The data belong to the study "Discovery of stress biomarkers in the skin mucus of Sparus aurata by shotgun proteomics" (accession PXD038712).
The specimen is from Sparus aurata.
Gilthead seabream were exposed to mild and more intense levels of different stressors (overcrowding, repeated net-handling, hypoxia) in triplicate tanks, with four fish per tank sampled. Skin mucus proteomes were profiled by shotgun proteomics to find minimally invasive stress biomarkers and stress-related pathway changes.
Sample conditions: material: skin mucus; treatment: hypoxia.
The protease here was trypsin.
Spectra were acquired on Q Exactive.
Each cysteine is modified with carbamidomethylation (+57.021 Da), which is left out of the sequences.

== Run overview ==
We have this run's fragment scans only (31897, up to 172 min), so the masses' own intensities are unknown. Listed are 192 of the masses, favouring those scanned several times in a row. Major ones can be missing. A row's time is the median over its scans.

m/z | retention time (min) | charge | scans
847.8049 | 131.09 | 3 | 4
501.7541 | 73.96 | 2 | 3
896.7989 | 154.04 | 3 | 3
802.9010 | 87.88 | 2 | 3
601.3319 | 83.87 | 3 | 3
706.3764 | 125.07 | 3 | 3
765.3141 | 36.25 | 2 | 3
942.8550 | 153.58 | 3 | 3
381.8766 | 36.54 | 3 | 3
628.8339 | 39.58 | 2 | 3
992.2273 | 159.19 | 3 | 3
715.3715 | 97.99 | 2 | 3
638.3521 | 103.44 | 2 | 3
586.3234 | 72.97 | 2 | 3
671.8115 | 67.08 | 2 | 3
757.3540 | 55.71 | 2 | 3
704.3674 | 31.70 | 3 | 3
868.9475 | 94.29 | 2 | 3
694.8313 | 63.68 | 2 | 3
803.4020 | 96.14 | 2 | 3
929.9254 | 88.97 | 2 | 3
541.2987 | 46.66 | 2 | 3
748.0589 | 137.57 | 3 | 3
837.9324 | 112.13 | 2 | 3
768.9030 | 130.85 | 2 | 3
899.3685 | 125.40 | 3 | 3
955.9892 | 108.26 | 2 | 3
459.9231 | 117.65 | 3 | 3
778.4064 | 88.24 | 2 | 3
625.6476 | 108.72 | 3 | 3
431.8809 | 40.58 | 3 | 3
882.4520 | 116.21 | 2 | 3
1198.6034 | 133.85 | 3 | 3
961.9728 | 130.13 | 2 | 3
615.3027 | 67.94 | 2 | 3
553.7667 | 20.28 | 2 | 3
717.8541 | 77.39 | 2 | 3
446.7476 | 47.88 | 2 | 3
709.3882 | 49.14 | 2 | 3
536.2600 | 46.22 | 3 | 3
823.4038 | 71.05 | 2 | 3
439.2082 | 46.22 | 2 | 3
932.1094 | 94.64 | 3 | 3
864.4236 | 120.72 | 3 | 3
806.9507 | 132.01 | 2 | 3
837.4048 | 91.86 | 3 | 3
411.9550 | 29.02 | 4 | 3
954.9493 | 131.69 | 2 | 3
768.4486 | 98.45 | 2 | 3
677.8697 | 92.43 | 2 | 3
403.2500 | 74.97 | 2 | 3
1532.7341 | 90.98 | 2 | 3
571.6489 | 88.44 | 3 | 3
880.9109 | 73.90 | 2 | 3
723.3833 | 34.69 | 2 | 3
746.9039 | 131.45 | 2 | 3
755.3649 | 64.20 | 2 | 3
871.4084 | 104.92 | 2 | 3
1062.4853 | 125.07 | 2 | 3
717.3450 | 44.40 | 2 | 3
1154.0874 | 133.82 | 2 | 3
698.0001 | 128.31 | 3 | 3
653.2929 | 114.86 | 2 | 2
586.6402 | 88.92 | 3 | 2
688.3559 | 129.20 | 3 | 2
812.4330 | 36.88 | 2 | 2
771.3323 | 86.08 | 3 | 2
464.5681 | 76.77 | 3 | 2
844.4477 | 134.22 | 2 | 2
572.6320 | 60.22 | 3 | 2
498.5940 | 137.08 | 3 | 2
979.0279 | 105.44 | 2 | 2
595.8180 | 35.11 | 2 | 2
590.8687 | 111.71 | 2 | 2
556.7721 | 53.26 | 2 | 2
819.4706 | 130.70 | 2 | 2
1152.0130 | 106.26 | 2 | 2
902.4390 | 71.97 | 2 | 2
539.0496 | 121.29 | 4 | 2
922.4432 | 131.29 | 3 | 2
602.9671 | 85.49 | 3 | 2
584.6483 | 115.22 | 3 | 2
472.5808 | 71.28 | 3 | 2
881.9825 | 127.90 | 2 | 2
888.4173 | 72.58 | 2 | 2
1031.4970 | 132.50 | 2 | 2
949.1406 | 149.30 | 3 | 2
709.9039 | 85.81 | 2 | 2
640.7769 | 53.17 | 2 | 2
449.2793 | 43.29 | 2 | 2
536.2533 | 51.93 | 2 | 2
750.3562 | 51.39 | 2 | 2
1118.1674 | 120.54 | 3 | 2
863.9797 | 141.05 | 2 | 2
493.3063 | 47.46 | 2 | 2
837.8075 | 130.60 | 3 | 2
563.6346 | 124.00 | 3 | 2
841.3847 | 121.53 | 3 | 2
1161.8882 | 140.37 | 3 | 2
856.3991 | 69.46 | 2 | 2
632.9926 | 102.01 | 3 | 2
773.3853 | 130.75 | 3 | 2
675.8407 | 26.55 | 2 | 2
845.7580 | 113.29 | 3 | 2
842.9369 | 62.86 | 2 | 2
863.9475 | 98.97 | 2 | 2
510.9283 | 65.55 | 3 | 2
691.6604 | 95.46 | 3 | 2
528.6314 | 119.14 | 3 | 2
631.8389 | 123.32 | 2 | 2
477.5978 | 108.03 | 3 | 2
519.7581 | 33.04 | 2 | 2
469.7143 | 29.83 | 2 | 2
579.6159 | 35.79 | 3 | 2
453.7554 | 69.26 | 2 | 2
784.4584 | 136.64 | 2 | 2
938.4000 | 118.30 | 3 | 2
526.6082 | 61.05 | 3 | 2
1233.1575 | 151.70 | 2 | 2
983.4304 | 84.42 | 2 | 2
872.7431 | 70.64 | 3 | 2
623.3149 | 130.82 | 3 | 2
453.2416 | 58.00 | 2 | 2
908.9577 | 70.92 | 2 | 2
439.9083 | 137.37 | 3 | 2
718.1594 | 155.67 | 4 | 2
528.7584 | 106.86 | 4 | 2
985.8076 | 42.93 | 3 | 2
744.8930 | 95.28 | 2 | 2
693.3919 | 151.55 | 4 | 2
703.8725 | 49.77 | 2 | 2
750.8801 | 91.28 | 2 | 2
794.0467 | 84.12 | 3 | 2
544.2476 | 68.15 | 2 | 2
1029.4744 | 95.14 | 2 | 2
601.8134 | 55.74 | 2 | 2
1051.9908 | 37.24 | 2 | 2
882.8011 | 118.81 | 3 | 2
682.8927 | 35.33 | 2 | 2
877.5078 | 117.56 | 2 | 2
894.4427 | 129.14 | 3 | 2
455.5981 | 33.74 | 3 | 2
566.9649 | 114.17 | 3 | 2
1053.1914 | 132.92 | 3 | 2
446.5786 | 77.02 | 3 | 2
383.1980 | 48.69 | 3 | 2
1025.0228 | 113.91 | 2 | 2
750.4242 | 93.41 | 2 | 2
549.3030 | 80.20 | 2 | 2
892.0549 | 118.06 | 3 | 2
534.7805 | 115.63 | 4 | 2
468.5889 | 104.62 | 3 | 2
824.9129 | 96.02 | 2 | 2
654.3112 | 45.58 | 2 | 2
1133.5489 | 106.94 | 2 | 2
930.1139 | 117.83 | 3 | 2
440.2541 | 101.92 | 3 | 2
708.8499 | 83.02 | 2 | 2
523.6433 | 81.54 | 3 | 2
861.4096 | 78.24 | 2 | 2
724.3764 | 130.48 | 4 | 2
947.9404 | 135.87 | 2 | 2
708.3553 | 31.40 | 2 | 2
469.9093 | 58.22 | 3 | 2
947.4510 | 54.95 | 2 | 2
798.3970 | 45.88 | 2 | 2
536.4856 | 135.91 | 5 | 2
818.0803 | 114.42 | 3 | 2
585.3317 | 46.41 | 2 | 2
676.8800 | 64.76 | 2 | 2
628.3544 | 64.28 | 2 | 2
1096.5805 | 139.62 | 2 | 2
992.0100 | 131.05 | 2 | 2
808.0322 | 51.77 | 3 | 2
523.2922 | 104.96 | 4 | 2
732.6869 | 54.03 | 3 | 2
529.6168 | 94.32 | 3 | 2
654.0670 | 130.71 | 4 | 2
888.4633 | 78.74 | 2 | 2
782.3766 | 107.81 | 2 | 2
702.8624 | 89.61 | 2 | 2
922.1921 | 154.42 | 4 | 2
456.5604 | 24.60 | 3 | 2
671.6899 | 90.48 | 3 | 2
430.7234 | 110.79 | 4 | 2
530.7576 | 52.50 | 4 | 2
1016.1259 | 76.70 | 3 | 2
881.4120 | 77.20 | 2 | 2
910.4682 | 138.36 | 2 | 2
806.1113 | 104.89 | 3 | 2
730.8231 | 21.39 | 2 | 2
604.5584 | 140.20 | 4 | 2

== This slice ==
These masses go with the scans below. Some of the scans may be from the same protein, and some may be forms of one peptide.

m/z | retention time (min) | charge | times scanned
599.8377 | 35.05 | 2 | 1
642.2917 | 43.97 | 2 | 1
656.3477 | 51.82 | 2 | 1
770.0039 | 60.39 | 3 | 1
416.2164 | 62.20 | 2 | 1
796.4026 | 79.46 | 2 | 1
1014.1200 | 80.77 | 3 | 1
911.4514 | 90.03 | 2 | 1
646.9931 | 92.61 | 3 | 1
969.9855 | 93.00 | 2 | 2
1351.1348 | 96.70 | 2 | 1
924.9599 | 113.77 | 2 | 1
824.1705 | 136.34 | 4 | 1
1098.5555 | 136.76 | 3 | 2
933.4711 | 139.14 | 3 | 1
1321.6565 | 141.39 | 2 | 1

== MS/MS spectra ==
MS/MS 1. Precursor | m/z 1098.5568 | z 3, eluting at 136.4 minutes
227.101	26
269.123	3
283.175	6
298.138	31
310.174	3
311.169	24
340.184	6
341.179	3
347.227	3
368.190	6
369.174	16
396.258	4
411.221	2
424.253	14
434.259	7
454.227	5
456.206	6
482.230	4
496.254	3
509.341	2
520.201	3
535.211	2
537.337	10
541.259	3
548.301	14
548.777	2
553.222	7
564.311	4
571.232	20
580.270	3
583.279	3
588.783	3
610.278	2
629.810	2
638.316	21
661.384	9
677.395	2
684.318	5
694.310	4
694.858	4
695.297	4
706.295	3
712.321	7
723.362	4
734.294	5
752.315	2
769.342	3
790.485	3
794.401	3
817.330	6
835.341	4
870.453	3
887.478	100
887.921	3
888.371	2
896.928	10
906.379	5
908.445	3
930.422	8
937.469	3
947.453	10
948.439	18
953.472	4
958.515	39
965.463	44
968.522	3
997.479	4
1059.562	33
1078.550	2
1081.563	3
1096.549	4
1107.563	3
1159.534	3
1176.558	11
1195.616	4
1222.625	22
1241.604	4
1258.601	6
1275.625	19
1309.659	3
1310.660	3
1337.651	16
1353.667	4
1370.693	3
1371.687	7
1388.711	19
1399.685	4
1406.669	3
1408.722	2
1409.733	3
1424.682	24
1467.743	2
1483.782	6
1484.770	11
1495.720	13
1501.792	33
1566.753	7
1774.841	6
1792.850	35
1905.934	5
Peptide call: GPNVNTEGPVPNVILPEAASDYTAPEINSSIK
Assignment confidence: 99%
Source protein: AHNAK nucleoprotein (AHNAK, A0A671VWS5)
Peak labels: 347.227 [y3], 434.259 [y4], 548.301 [y5], 661.384 [y6], 887.478 [y8], 958.515 [y9], 1059.562 [y10], 1222.625 [y11], 1337.651 [y12], 1424.682 [y13], 1495.720 [y14], 1566.753 [y15], 1792.850 [y17], 896.928 [y17^2], 1905.934 [y18], 953.472 [y18^2], 269.123 [b3], 368.190 [b4], 482.230 [b5], 583.279 [b6], 712.321 [b7], 769.342 [b8], 965.463 [b10], 1176.558 [b12], 1275.625 [b13], 1388.711 [b14], 1501.792 [b15], 870.453 [y8-NH3], 1406.669 [y13-H2O], 1774.841 [y17-H2O], 887.921 [y17-H2O^2], 1107.563 [y21-H2O^2], 694.310 [b7-H2O], 695.297 [b7-NH3], 752.315 [b8-NH3], 947.453 [b10-H2O], 948.439 [b10-NH3], 1159.534 [b12-NH3], 1258.601 [b13-NH3], 1370.693 [b14-H2O], 1371.687 [b14-NH3], 1483.782 [b15-H2O], 1484.770 [b15-NH3], 937.469 [a10], 227.101 [int PE], 298.138 [int PEA], 311.169 [int PNV], 340.184 [int LPE], 369.174 [int PEAA], 411.221 [int LPEA], 424.253 [int PNVI], 454.227 [int PEIN], 456.206 [int PEAAS], 537.337 [int PNVIL], 541.259 [int PEINS], 571.232 [int PEAASD]

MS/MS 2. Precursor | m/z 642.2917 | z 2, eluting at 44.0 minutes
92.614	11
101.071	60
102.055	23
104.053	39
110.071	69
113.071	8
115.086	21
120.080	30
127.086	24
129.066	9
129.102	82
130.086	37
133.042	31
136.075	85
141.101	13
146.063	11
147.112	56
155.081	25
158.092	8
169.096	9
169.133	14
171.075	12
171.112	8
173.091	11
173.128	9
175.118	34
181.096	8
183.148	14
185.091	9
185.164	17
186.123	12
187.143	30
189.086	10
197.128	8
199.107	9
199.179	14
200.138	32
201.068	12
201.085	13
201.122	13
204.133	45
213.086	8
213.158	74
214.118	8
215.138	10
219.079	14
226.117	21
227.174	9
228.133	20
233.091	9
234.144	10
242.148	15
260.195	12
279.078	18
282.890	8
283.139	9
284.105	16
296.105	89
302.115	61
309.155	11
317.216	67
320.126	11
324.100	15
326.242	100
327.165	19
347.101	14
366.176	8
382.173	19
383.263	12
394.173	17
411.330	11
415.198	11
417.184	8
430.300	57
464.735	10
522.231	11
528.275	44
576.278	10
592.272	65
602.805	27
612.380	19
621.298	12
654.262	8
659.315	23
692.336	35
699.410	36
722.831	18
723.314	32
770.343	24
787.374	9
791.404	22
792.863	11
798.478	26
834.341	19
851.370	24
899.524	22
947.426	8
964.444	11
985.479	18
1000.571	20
Peptide call: MSTIQMPSGGM[+15.9949]K
Assignment confidence: 75%
Competing matches: MSTIQM[+15.9949]PSGGMK (20%)
Source protein: AHNAK nucleoprotein (AHNAK, A0A671VWS5)
Peak labels for the leading candidate: 147.112 [y1], 592.272 [y6], 723.314 [y7], 851.370 [y8], 219.079 [b2], 320.126 [b3], 129.102 [y1-H2O], 130.086 [y1-NH3], 528.275 [y6-CH4SO], 659.315 [y7-CH4SO], 787.374 [y8-CH4SO], 834.341 [y8-NH3], 417.184 [y8-H2O^2], 947.426 [y9-NH3], 201.068 [b2-H2O], 302.115 [b3-H2O], 415.198 [b4-H2O], 101.071 [immonium Q], 104.053 [immonium M]

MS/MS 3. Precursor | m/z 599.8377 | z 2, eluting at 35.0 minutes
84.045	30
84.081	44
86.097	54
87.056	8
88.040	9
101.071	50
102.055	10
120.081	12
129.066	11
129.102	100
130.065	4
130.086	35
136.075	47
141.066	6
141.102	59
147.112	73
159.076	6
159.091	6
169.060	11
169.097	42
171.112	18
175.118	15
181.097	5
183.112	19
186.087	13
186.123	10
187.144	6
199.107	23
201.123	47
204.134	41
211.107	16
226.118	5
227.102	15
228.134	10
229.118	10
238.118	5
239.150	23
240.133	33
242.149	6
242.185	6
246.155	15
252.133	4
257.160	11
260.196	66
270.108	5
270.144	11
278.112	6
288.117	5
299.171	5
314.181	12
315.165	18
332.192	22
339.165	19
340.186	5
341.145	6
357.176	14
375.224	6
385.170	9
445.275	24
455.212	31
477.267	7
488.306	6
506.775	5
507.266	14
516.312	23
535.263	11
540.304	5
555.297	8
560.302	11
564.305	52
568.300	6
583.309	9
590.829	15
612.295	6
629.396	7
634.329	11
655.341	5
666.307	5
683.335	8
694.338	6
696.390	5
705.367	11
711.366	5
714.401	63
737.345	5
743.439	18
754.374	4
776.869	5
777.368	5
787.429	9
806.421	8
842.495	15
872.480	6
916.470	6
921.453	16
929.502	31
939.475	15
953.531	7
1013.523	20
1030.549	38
Peptide call: EVQKPELDIK
Assignment confidence: 99%
Source protein: AHNAK nucleoprotein (AHNAK, A0A671VWS5)
Peak labels: 147.112 [y1], 260.196 [y2], 375.224 [y3], 488.306 [y4], 714.401 [y6], 842.495 [y7], 229.118 [b2], 357.176 [b3], 711.366 [b6], 939.475 [b8], 129.102 [y1-H2O], 130.086 [y1-NH3], 242.185 [y2-H2O], 696.390 [y6-H2O], 953.531 [y8-NH3], 477.267 [y8-NH3^2], 211.107 [b2-H2O], 339.165 [b3-H2O], 694.338 [b6-NH3], 102.055 [a1], 201.123 [a2], 590.829 [parent-H2O^2], 340.186 [int PEL], 455.212 [int PELD], 84.045 [immonium E-H2O], 84.081 [immonium K-NH3], 86.097 [immonium L/I], 88.040 [immonium D], 101.071 [immonium Q]
Probable second peptide in the scan: APTGENLALQGK/2 at m/z 599.82, with 169.097 [b2], 204.134 [y2], 270.144 [b3], 332.192 [y3], 445.275 [y4], 516.312 [y5], 629.396 [y6], 683.335 [b7], 743.439 [y7], 754.374 [b8], 872.480 [y8], 929.502 [y9], 1030.549 [y10]

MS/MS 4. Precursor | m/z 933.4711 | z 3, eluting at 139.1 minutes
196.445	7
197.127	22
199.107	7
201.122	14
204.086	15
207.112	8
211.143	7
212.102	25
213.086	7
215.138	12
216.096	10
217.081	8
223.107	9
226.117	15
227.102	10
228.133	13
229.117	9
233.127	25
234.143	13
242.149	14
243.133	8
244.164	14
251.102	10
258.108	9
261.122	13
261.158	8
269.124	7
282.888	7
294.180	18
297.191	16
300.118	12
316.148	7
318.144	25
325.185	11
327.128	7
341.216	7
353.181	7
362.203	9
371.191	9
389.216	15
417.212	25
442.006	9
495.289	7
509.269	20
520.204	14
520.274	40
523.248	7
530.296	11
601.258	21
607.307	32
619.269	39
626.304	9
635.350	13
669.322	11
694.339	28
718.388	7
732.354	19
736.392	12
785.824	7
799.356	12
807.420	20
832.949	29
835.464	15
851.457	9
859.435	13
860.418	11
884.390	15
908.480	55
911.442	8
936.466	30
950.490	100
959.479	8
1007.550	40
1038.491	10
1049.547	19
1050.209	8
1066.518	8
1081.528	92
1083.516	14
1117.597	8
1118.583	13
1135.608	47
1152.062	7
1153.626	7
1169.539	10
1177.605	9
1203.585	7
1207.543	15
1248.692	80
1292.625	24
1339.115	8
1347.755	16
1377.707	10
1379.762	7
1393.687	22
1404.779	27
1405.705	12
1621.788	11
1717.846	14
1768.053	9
Peptide call: RITTYTVDMPGGISEQLELSSPEFK
Assignment confidence: 99%
Source protein: AHNAK nucleoprotein (AHNAK, A0A671VWS5)
Peak labels: 294.180 [y2], 520.274 [y4], 607.307 [y5], 694.339 [y6], 807.420 [y7], 936.466 [y8], 1049.547 [y9], 1177.605 [y10], 1393.687 [y12], 1717.846 [y16], 859.435 [y16^2], 635.350 [b5], 736.392 [b6], 835.464 [b7], 950.490 [b8], 1081.528 [b9], 1292.625 [b12], 1405.705 [b13], 1621.788 [b15], 228.133 [b4-NH3^2], 718.388 [b6-H2O], 1377.707 [a13], 212.102 [int PGG], 316.148 [int TVD], 325.185 [int PGGI], 353.181 [int EQL-H2O], 371.191 [int EQL]

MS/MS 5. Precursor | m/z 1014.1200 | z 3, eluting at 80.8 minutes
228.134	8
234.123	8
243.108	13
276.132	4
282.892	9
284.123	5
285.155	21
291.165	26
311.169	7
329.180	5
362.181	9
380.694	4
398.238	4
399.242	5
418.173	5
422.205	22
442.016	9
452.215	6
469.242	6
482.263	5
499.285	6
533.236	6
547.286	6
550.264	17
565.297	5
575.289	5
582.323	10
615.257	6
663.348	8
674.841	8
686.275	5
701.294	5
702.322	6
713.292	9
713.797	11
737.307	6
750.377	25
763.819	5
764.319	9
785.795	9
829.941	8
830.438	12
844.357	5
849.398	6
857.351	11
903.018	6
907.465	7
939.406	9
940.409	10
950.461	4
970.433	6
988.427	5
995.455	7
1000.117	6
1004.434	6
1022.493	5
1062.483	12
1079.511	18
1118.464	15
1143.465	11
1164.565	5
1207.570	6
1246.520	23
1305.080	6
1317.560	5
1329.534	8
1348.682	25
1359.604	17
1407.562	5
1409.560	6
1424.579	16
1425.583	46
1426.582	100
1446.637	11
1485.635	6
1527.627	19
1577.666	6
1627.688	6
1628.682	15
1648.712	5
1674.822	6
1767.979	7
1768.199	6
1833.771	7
Peptide call: GANFGGTDHGGFQISGGSGEQGDR[+0.9840]SIQMSGK
Assignment confidence: 90%
Source protein: AHNAK nucleoprotein (AHNAK, A0A671VWS5)
Peak labels: 291.165 [y3], 422.205 [y4], 550.264 [y5], 663.348 [y6], 750.377 [y7], 907.465 [y8], 1022.493 [y9], 1079.511 [y10], 1207.570 [y11], 243.108 [b3], 857.351 [b9], 1118.464 [b12], 1246.520 [b13], 1359.604 [b14], 1446.637 [b15], 1833.771 [b20], 533.236 [y5-NH3], 1062.483 [y10-NH3], 1485.635 [b16-H2O], 844.357 [b19-NH3^2], 311.169 [int QIS-H2O], 329.180 [int QIS]

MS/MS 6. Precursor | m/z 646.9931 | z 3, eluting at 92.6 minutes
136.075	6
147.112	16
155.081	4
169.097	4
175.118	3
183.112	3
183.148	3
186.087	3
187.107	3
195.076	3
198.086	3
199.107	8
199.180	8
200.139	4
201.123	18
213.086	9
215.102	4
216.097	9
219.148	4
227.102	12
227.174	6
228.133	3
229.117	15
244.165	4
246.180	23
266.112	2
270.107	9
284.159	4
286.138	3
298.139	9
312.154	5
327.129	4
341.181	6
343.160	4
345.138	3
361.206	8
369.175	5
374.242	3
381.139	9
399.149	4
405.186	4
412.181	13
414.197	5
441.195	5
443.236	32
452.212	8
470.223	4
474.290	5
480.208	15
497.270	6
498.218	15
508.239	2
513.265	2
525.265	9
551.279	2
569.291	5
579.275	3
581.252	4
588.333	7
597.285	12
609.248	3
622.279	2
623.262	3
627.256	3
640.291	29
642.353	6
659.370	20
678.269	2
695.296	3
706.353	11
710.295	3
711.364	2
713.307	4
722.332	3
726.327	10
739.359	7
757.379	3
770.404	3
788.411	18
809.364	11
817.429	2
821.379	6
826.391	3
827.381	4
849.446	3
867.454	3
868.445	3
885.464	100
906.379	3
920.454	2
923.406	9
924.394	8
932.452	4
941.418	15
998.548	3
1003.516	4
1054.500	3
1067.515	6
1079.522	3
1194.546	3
Peptide call: VEGPDVETNLPEANIDVK
Assignment confidence: 99%
Source protein: AHNAK nucleoprotein (AHNAK, A0A671VWS5)
Peak labels: 147.112 [y1], 246.180 [y2], 361.206 [y3], 474.290 [y4], 588.333 [y5], 659.370 [y6], 788.411 [y7], 885.464 [y8], 443.236 [y8^2], 998.548 [y9], 920.454 [y17^2], 229.117 [b2], 286.138 [b3], 498.218 [b5], 597.285 [b6], 726.327 [b7], 827.381 [b8], 941.418 [b9], 1054.500 [b10], 770.404 [y7-H2O], 867.454 [y8-H2O], 868.445 [y8-NH3], 480.208 [b5-H2O], 579.275 [b6-H2O], 809.364 [b8-H2O], 923.406 [b9-H2O], 924.394 [b9-NH3], 201.123 [a2], 470.223 [a5], 569.291 [a6], 155.081 [int GP], 186.087 [int AN], 187.107 [int DV-CO], 198.086 [int TN-H2O], 199.107 [int PE-CO], 200.139 [int NL-CO], 213.086 [int PD], 215.102 [int DV], 216.097 [int TN], 227.102 [int PE], 228.133 [int NL], 270.107 [int GPD], 298.139 [int PEA], 312.154 [int PDV], 327.129 [int ETN-H2O], 343.160 [int NID], 345.138 [int ETN], 369.175 [int GPDV], 399.149 [int EGPD], 412.181 [int PEAN], 414.197 [int ANID], 441.195 [int PDVE], 525.265 [int PEANI], 640.291 [int PEANID]

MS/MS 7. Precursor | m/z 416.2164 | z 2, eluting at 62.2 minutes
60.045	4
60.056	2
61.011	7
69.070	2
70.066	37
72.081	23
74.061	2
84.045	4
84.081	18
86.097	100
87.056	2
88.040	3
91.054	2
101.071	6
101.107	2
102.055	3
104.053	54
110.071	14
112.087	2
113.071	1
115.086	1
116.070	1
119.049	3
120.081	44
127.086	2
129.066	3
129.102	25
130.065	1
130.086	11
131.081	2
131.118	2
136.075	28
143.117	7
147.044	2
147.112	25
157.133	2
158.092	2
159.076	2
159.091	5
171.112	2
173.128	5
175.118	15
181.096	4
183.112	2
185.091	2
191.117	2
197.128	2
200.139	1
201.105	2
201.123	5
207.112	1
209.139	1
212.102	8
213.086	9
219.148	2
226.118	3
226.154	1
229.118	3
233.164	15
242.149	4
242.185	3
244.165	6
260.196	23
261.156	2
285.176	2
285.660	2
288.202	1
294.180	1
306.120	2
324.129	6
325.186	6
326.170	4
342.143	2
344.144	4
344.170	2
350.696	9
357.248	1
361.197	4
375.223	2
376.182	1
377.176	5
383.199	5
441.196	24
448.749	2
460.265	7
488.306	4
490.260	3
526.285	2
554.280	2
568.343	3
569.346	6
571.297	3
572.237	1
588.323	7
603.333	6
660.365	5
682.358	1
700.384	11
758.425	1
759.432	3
Peptide call: MPDLDIK
Assignment confidence: 99%
Source protein: AHNAK nucleoprotein (AHNAK, A0A671VWS5)
Peak labels: 147.112 [y1], 260.196 [y2], 375.223 [y3], 488.306 [y4], 603.333 [y5], 700.384 [y6], 350.696 [y6^2], 572.237 [b5], 129.102 [y1-H2O], 130.086 [y1-NH3], 242.185 [y2-H2O], 201.105 [a2], 326.170 [int PDL], 344.144 [int DLD], 441.196 [int PDLD], 554.280 [int PDLDI], 70.066 [immonium P], 84.081 [immonium K-NH3], 86.097 [immonium L/I], 88.040 [immonium D], 101.107 [immonium K], 104.053 [immonium M]
Probable second peptide in the scan: YGEHVGLLSDR/3 at m/z 415.88, with 175.118 [y1], 377.176 [y3], 490.260 [y4], 660.365 [y6], 759.432 [y7]

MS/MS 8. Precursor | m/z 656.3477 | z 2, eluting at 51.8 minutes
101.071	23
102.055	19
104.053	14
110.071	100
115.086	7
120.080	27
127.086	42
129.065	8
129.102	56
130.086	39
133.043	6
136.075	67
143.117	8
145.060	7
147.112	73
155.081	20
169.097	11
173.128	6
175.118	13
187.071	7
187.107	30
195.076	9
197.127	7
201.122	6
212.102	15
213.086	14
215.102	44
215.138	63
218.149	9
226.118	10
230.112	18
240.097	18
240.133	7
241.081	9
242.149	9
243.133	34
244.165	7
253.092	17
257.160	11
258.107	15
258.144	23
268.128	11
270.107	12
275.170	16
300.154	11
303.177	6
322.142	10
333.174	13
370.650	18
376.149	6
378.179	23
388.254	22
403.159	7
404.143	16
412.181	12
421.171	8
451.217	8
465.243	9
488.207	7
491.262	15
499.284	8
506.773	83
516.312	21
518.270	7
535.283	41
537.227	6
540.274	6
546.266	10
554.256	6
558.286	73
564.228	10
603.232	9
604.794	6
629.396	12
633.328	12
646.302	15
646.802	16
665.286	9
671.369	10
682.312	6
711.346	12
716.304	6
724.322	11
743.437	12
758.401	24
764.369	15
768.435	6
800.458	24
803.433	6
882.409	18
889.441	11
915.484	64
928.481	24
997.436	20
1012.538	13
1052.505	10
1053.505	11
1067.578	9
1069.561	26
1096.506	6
Peptide call: LEGPDGNIQLQK
Assignment confidence: 99%
Source protein: AHNAK nucleoprotein (AHNAK, A0A671VWS5)
Peak labels: 147.112 [y1], 275.170 [y2], 388.254 [y3], 516.312 [y4], 629.396 [y5], 743.437 [y6], 800.458 [y7], 915.484 [y8], 1012.538 [y9], 506.773 [y9^2], 1069.561 [y10], 535.283 [y10^2], 243.133 [b2], 300.154 [b3], 129.102 [y1-H2O], 130.086 [y1-NH3], 257.160 [y2-H2O], 258.144 [y2-NH3], 499.284 [y4-NH3], 665.286 [b7-H2O], 215.138 [a2], 270.107 [int GPD], 101.071 [immonium Q], 102.055 [immonium E]
Probable second peptide in the scan: QEYMSLPQGEK/2 at m/z 655.31, with 258.107 [b2], 333.174 [y3], 421.171 [b3], 558.286 [y5], 671.369 [y6], 758.401 [y7], 889.441 [y8], 1052.505 [y9]

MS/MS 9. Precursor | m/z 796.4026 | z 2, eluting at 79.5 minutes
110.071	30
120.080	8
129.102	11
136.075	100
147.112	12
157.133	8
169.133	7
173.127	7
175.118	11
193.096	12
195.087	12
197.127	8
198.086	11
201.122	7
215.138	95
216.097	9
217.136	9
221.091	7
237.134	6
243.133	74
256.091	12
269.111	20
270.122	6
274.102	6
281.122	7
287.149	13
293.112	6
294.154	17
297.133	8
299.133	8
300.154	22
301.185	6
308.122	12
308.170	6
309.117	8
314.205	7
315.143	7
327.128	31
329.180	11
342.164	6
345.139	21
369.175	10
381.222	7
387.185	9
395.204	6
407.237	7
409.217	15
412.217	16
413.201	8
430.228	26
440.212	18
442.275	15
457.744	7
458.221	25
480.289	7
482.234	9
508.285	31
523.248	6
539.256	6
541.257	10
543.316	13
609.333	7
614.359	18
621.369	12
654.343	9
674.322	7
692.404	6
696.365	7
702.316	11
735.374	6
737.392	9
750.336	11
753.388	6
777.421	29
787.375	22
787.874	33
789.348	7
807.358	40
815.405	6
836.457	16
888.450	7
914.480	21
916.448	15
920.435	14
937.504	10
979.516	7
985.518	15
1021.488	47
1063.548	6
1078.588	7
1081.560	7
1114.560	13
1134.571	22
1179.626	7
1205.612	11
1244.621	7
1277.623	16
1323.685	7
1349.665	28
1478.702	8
Peptide call: IEGSAITIGHVTSGYS
Assignment confidence: 99%
Source protein: AHNAK nucleoprotein (AHNAK, A0A671VWS5)
Peak labels: 269.111 [y2], 750.336 [y7], 807.358 [y8], 920.435 [y9], 1021.488 [y10], 1134.571 [y11], 1205.612 [y12], 1349.665 [y14], 1478.702 [y15], 243.133 [b2], 300.154 [b3], 387.185 [b4], 458.221 [b5], 979.516 [b10], 1078.588 [b11], 1179.626 [b12], 1323.685 [b14], 308.122 [y3-H2O], 789.348 [y8-H2O], 369.175 [b4-H2O], 440.212 [b5-H2O], 654.343 [b7-H2O], 215.138 [a2], 430.228 [a5], 173.127 [int VT-CO], 193.096 [int GY-CO], 195.087 [int GH], 198.086 [int GSA-H2O], 201.122 [int VT], 216.097 [int GSA], 221.091 [int GY], 237.134 [int HV], 256.091 [int EGS-H2O], 274.102 [int EGS], 294.154 [int GHV], 308.170 [int IGH], 329.180 [int GSAI], 345.139 [int EGSA], 395.204 [int GHVT], 407.237 [int IGHV], 409.217 [int TIGH], 110.071 [immonium H], 136.075 [immonium Y]

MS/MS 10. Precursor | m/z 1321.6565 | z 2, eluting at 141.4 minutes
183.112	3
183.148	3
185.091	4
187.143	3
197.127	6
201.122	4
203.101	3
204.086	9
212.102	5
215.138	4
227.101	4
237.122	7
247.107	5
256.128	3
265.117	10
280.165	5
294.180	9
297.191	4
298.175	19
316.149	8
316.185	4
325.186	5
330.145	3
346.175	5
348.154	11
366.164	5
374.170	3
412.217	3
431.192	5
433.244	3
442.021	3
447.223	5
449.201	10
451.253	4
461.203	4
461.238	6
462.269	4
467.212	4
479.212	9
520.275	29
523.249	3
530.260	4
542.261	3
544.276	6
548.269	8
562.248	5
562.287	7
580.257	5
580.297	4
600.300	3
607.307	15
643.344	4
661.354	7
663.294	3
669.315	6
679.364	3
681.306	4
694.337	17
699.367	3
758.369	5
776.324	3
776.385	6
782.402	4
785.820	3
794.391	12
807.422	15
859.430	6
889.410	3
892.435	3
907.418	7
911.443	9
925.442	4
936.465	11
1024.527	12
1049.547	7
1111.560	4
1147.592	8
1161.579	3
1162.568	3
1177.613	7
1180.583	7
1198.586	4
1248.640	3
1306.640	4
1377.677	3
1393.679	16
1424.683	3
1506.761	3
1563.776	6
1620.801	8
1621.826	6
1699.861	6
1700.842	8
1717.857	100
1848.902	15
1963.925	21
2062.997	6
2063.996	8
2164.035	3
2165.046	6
Compared with scan 4, the neutral mass is about 156.09 Da lighter. The peaks in common include that scan's y6, y7, y8, y9, y10, y12, y16 and y16^2. Shifted by that mass: that scan's b6 to 580.297 (b5 here), b7 to 679.364 (b6 here), b8 to 794.391 (b7 here).
Peptide call: ITTYTVDMPGGISEQLELSSPEFK
Assignment confidence: 90%
Source protein: AHNAK nucleoprotein (AHNAK, A0A671VWS5)
Peak labels: 294.180 [y2], 520.275 [y4], 607.307 [y5], 694.337 [y6], 807.422 [y7], 936.465 [y8], 1049.547 [y9], 1177.613 [y10], 1306.640 [y11], 1393.679 [y12], 1506.761 [y13], 1563.776 [y14], 782.402 [y14^2], 1620.801 [y15], 1717.857 [y16], 859.430 [y16^2], 1848.902 [y17], 1963.925 [y18], 2062.997 [y19], 2164.035 [y20], 215.138 [b2], 316.185 [b3], 580.297 [b5], 679.364 [b6], 794.391 [b7], 1699.861 [y16-H2O], 1700.842 [y16-NH3], 197.127 [b2-H2O], 298.175 [b3-H2O], 461.238 [b4-H2O], 562.287 [b5-H2O], 661.354 [b6-H2O], 776.385 [b7-H2O], 907.418 [b8-H2O], 187.143 [a2], 183.112 [int TV-H2O], 185.091 [int SP], 201.122 [int TV], 203.101 [int TT], 212.102 [int PGG], 227.101 [int PE], 237.122 [int TY-CO], 247.107 [int TY-H2O], 265.117 [int TY], 316.149 [int TVD], 325.186 [int PGGI], 348.154 [int TTY-H2O], 366.164 [int TTY], 374.170 [int PEF], 412.217 [int PGGIS], 461.203 [int SPEF], 467.212 [int TTYT], 479.212 [int YTVD], 2063.996 [y19 13C], 2165.046 [y20 13C]

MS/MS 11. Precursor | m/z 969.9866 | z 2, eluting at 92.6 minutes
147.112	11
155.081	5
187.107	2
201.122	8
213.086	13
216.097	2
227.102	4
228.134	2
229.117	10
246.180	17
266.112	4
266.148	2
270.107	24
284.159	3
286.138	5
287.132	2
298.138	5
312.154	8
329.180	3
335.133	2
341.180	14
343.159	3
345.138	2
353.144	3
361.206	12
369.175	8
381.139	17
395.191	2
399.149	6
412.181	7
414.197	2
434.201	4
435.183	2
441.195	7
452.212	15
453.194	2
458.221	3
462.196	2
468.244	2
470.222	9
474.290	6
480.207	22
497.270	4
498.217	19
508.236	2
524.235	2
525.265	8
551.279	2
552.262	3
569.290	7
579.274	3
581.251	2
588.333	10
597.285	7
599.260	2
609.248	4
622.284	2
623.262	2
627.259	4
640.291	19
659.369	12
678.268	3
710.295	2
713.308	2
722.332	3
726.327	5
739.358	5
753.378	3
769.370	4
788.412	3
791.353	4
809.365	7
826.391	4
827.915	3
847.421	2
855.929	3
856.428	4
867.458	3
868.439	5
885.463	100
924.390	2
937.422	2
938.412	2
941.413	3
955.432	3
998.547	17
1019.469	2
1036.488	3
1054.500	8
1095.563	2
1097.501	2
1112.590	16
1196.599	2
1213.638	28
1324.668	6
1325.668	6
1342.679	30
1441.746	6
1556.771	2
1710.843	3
Same neutral mass as scan 6, at another charge and at about the same time. The peaks in common include scan 6's y2, y3, y4, y5, y6, y7, y8 and y9.
Peptide call: VEGPDVETNLPEANIDVK
Assignment confidence: 99%
Source protein: AHNAK nucleoprotein (AHNAK, A0A671VWS5)
Peak labels: 147.112 [y1], 246.180 [y2], 361.206 [y3], 474.290 [y4], 588.333 [y5], 659.369 [y6], 788.412 [y7], 885.463 [y8], 998.547 [y9], 1112.590 [y10], 1213.638 [y11], 1342.679 [y12], 1441.746 [y13], 1556.771 [y14], 1710.843 [y16], 855.929 [y16^2], 229.117 [b2], 286.138 [b3], 498.217 [b5], 597.285 [b6], 726.327 [b7], 941.413 [b9], 1054.500 [b10], 867.458 [y8-H2O], 868.439 [y8-NH3], 1095.563 [y10-NH3], 1196.599 [y11-NH3], 1324.668 [y12-H2O], 847.421 [y16-NH3^2], 480.207 [b5-H2O], 579.274 [b6-H2O], 809.365 [b8-H2O], 924.390 [b9-NH3], 1036.488 [b10-H2O], 201.122 [a2], 470.222 [a5], 569.290 [a6], 155.081 [int GP], 213.086 [int PD], 216.097 [int TN], 227.102 [int PE], 228.134 [int NL], 270.107 [int GPD], 298.138 [int PEA], 312.154 [int PDV], 329.180 [int TNL], 343.159 [int NID], 345.138 [int ETN], 369.175 [int GPDV], 399.149 [int EGPD], 412.181 [int PEAN], 414.197 [int ANID], 441.195 [int PDVE], 458.221 [int ETNL], 525.265 [int PEANI], 640.291 [int PEANID], 856.428 [y16^2 13C], 1325.668 [y12-H2O 13C]

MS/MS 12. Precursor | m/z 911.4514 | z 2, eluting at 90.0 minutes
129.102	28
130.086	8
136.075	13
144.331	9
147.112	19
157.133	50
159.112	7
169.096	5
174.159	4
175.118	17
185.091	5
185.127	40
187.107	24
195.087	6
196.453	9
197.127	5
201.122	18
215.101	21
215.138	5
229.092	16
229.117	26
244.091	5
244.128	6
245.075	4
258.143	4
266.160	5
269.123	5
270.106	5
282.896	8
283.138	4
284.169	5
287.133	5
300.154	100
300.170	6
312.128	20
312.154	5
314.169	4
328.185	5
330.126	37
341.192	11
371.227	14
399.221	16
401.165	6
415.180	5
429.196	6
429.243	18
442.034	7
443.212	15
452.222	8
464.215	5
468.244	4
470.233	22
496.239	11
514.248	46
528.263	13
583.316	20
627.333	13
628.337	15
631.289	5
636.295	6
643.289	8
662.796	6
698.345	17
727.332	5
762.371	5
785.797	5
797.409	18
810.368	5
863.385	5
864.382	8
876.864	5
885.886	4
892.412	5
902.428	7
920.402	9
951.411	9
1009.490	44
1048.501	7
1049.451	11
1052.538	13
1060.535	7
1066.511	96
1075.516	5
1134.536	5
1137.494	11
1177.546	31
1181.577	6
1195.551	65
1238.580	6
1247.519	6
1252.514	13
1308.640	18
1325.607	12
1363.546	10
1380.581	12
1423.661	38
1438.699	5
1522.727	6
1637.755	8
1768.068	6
Peptide call: AIDVDIEGPDVDIEGHK
Assignment confidence: 99%
Source protein: AHNAK nucleoprotein (AHNAK, A0A671VWS5)
Peak labels: 147.112 [y1], 284.169 [y2], 341.192 [y3], 470.233 [y4], 583.316 [y5], 698.345 [y6], 797.409 [y7], 1009.490 [y9], 1066.511 [y10], 1195.551 [y11], 1308.640 [y12], 1423.661 [y13], 1522.727 [y14], 1637.755 [y15], 185.127 [b2], 300.154 [b3], 399.221 [b4], 514.248 [b5], 627.333 [b6], 129.102 [y1-H2O], 130.086 [y1-NH3], 266.160 [y2-H2O], 452.222 [y4-H2O], 1048.501 [y10-H2O], 1177.546 [y11-H2O], 810.368 [y15-H2O^2], 496.239 [b5-H2O], 157.133 [a2], 371.227 [a4], 902.428 [parent-H2O^2], 187.107 [int DV-CO], 195.087 [int GH], 201.122 [int ID-CO], 215.101 [int DV], 229.117 [int ID], 270.106 [int GPD], 312.154 [int PDV], 328.185 [int IDV], 330.126 [int DVD], 415.180 [int DIEG], 443.212 [int IDVD]

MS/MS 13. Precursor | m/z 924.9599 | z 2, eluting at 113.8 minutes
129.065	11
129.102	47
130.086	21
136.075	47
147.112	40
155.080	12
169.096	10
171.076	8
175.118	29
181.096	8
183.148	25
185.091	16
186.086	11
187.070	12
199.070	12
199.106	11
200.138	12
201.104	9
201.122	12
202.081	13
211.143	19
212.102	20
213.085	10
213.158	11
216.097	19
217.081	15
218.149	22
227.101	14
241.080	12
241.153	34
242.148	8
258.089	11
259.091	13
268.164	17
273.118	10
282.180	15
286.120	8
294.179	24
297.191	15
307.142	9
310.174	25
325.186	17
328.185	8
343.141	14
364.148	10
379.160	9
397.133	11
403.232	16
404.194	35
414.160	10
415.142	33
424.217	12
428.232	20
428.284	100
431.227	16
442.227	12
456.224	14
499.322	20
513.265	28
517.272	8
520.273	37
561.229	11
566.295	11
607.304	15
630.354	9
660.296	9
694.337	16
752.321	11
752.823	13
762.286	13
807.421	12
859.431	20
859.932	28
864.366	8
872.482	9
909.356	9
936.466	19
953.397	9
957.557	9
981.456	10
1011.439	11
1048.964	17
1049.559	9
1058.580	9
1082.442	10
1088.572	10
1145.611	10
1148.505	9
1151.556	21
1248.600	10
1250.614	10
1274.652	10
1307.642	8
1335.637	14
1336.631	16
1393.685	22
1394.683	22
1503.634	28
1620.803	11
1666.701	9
Against scan 10, the neutral mass is about 793.39 Da lighter. Shared peaks include that scan's y4, y5, y6, y7, y8, y12, y15 and y16^2.
Peptide call: MPGGISEQLELSSPEFK
Assignment confidence: 99%
Source protein: AHNAK nucleoprotein (AHNAK, A0A671VWS5)
Peak labels: 147.112 [y1], 294.179 [y2], 520.273 [y4], 607.304 [y5], 694.337 [y6], 807.421 [y7], 936.466 [y8], 1393.685 [y12], 1620.803 [y15], 859.431 [y16^2], 286.120 [b3], 343.141 [b4], 456.224 [b5], 129.102 [y1-H2O], 130.086 [y1-NH3], 201.104 [a2], 428.232 [a5], 859.932 [y16^2 13C], 1394.683 [y12 13C]

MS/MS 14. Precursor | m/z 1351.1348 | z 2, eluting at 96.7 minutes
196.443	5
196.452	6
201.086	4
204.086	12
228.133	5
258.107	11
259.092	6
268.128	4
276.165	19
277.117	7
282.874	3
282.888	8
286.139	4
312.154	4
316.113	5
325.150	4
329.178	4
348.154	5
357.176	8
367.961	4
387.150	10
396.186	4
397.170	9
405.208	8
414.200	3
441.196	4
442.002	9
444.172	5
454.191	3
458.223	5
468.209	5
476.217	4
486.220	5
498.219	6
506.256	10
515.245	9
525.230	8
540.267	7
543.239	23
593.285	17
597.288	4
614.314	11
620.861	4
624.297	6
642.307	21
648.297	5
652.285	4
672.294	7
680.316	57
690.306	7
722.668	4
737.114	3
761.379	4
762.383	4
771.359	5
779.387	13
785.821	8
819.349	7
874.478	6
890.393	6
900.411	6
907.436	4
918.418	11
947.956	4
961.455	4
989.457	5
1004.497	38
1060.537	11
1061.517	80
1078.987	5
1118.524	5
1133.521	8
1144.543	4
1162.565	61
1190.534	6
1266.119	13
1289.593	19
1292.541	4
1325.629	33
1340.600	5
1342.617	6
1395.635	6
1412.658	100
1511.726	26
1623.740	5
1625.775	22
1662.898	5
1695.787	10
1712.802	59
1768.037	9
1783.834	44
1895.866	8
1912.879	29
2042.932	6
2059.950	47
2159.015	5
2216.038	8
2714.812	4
Peptide call: VGAEEGVFEASNVSYTGPQVSSTETR
Assignment confidence: 99%
Source protein: AHNAK nucleoprotein (AHNAK, A0A671VWS5)
Peak labels: 276.165 [y2], 405.208 [y3], 506.256 [y4], 593.285 [y5], 680.316 [y6], 779.387 [y7], 907.436 [y8], 1004.497 [y9], 1061.517 [y10], 1162.565 [y11], 1325.629 [y12], 1412.658 [y13], 1511.726 [y14], 1625.775 [y15], 1712.802 [y16], 1783.834 [y17], 1912.879 [y18], 2059.950 [y19], 2159.015 [y20], 2216.038 [y21], 228.133 [b3], 357.176 [b4], 486.220 [b5], 543.239 [b6], 642.307 [b7], 918.418 [b9], 989.457 [b10], 1190.534 [b12], 1289.593 [b13], 761.379 [y7-H2O], 1395.635 [y13-NH3], 1695.787 [y16-NH3], 1895.866 [y18-NH3], 2042.932 [y19-NH3], 468.209 [b5-H2O], 525.230 [b6-H2O], 624.297 [b7-H2O], 771.359 [b8-H2O], 900.411 [b9-H2O], 329.178 [a4], 458.223 [a5], 515.245 [a6], 614.314 [a7], 961.455 [a10], 1342.617 [parent-NH3^2], 201.086 [int AE], 258.107 [int GAE], 259.092 [int EE], 268.128 [int EGV-H2O], 277.117 [int FE], 286.139 [int EGV], 316.113 [int EEG], 348.154 [int FEA], 387.150 [int GAEE]

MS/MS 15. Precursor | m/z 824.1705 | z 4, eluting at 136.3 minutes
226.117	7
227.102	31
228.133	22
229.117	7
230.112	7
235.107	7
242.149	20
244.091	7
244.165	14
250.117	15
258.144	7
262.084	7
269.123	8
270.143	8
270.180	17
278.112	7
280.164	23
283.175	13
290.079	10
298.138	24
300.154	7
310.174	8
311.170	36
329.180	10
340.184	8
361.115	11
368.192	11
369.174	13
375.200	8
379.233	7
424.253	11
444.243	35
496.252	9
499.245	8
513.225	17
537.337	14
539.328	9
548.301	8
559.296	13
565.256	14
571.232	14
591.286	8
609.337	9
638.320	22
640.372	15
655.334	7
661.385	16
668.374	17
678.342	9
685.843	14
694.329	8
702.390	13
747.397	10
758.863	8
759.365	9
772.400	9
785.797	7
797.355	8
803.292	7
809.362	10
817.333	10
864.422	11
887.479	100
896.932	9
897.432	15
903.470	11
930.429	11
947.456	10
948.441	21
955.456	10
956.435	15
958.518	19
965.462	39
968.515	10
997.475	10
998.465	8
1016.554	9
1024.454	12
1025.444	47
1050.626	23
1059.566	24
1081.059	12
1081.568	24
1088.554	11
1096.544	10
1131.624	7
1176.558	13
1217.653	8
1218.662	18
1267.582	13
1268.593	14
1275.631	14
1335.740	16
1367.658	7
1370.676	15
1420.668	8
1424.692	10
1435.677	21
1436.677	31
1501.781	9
Same neutral mass as scan 1, at another charge and at about the same time. The peaks in common include scan 1's b15, y5, y6, y8, y9, y10, y13 and y17^2.
Peptide call: GPNVNTEGPVPNVILPEAASDYTAPEINSSIK
Assignment confidence: 90%
Source protein: AHNAK nucleoprotein (AHNAK, A0A671VWS5)
Peak labels: 548.301 [y5], 661.385 [y6], 887.479 [y8], 444.243 [y8^2], 958.518 [y9], 1059.566 [y10], 1424.692 [y13], 896.932 [y17^2], 269.123 [b3], 368.192 [b4], 965.462 [b10], 1176.558 [b12], 1275.631 [b13], 1501.781 [b15], 947.456 [b10-H2O], 948.441 [b10-NH3], 230.112 [int AAS], 270.143 [int TAP], 298.138 [int PEA], 311.170 [int PNV], 340.184 [int LPE], 369.174 [int PEAA], 424.253 [int PNVI], 537.337 [int PNVIL], 571.232 [int PEAASD], 897.432 [y17^2 13C]

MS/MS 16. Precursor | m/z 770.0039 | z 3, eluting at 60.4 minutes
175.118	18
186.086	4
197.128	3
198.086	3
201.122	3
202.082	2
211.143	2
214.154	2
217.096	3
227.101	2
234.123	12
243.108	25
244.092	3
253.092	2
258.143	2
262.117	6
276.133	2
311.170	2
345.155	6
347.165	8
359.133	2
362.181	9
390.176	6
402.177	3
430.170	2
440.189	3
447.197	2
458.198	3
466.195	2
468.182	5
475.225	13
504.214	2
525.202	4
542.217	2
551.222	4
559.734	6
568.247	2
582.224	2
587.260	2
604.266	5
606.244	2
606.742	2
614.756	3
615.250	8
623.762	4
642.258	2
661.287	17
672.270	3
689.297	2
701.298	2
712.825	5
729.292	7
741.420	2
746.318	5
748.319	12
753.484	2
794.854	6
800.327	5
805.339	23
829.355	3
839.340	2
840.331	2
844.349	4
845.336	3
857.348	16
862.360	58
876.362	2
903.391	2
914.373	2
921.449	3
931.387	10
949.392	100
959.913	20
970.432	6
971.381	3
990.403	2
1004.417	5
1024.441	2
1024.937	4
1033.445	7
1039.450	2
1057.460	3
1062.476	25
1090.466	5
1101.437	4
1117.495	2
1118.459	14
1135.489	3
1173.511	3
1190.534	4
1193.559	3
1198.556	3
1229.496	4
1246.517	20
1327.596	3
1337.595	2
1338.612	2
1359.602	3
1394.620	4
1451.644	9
Against scan 5, the neutral mass is about 732.35 Da lighter. The peaks in common include scan 5's b3, b9, b12, b13 and b14. Shifted by that mass: scan 5's y8 to 175.118 (y1 here), y10 to 347.165 (y3 here), y11 to 475.225 (y4 here).
Peptide call: GANFGGTDHGGFQISGGSGEQGDR
Assignment confidence: 99%
Source protein: AHNAK nucleoprotein (AHNAK, A0A671VWS5)
Peak labels: 175.118 [y1], 347.165 [y3], 475.225 [y4], 604.266 [y5], 661.287 [y6], 748.319 [y7], 805.339 [y8], 862.360 [y9], 949.392 [y10], 1062.476 [y11], 1190.534 [y12], 1337.595 [y13], 1394.620 [y14], 1451.644 [y15], 794.854 [y16^2], 959.913 [y20^2], 1033.445 [y21^2], 1090.466 [y22^2], 243.108 [b3], 390.176 [b4], 447.197 [b5], 504.214 [b6], 857.348 [b9], 914.373 [b10], 1118.459 [b12], 559.734 [b12^2], 1246.517 [b13], 623.762 [b13^2], 1359.602 [b14], 458.198 [y4-NH3], 844.349 [y9-H2O], 845.336 [y9-NH3], 931.387 [y10-H2O], 466.195 [y10-H2O^2], 1173.511 [y12-NH3], 689.297 [y14-NH3^2], 1024.441 [y21-H2O^2], 1024.937 [y21-NH3^2], 430.170 [b5-NH3], 587.260 [b7-H2O], 839.340 [b9-H2O], 1101.437 [b12-NH3], 551.222 [b12-NH3^2], 1229.496 [b13-NH3], 614.756 [b13-H2O^2], 615.250 [b13-NH3^2], 362.181 [a4], 829.355 [a9], 186.086 [int AN], 201.122 [int IS], 202.082 [int SGG], 234.123 [int NF-CO], 253.092 [int DH], 258.143 [int ISG], 262.117 [int NF], 276.133 [int FQ]

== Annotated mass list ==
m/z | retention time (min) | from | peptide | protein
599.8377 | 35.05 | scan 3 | EVQKPELDIK | AHNAK
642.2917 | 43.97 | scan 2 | MSTIQMPSGGM[+15.9949]K (site uncertain) | AHNAK
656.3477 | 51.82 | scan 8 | LEGPDGNIQLQK | AHNAK
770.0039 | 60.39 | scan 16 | GANFGGTDHGGFQISGGSGEQGDR | AHNAK
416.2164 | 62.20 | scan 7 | MPDLDIK | AHNAK
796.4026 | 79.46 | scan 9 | IEGSAITIGHVTSGYS | AHNAK
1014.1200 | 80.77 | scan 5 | GANFGGTDHGGFQISGGSGEQGDR[+0.9840]SIQMSGK | AHNAK
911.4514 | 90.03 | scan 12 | AIDVDIEGPDVDIEGHK | AHNAK
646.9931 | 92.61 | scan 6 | VEGPDVETNLPEANIDVK | AHNAK
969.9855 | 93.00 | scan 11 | VEGPDVETNLPEANIDVK | AHNAK
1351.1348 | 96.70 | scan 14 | VGAEEGVFEASNVSYTGPQVSSTETR | AHNAK
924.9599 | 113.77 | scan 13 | MPGGISEQLELSSPEFK | AHNAK
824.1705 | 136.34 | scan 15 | GPNVNTEGPVPNVILPEAASDYTAPEINSSIK | AHNAK
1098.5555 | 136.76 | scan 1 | GPNVNTEGPVPNVILPEAASDYTAPEINSSIK | AHNAK
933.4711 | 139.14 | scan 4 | RITTYTVDMPGGISEQLELSSPEFK | AHNAK
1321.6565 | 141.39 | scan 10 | ITTYTVDMPGGISEQLELSSPEFK | AHNAK

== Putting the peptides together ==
- Scans 1, 2, 3, 4, 5, 6, 7, 8, 9, 10, 11, 12, 13, 14, 15 and 16: 14 peptides of AHNAK nucleoprotein (AHNAK, A0A671VWS5). These scans cover residues 111-135, 159-184, 211-241, 333-348, 406-417, 437-446, 454-485, 657-668, 773-790, 932-938 and 961-977 of its 6582 residues.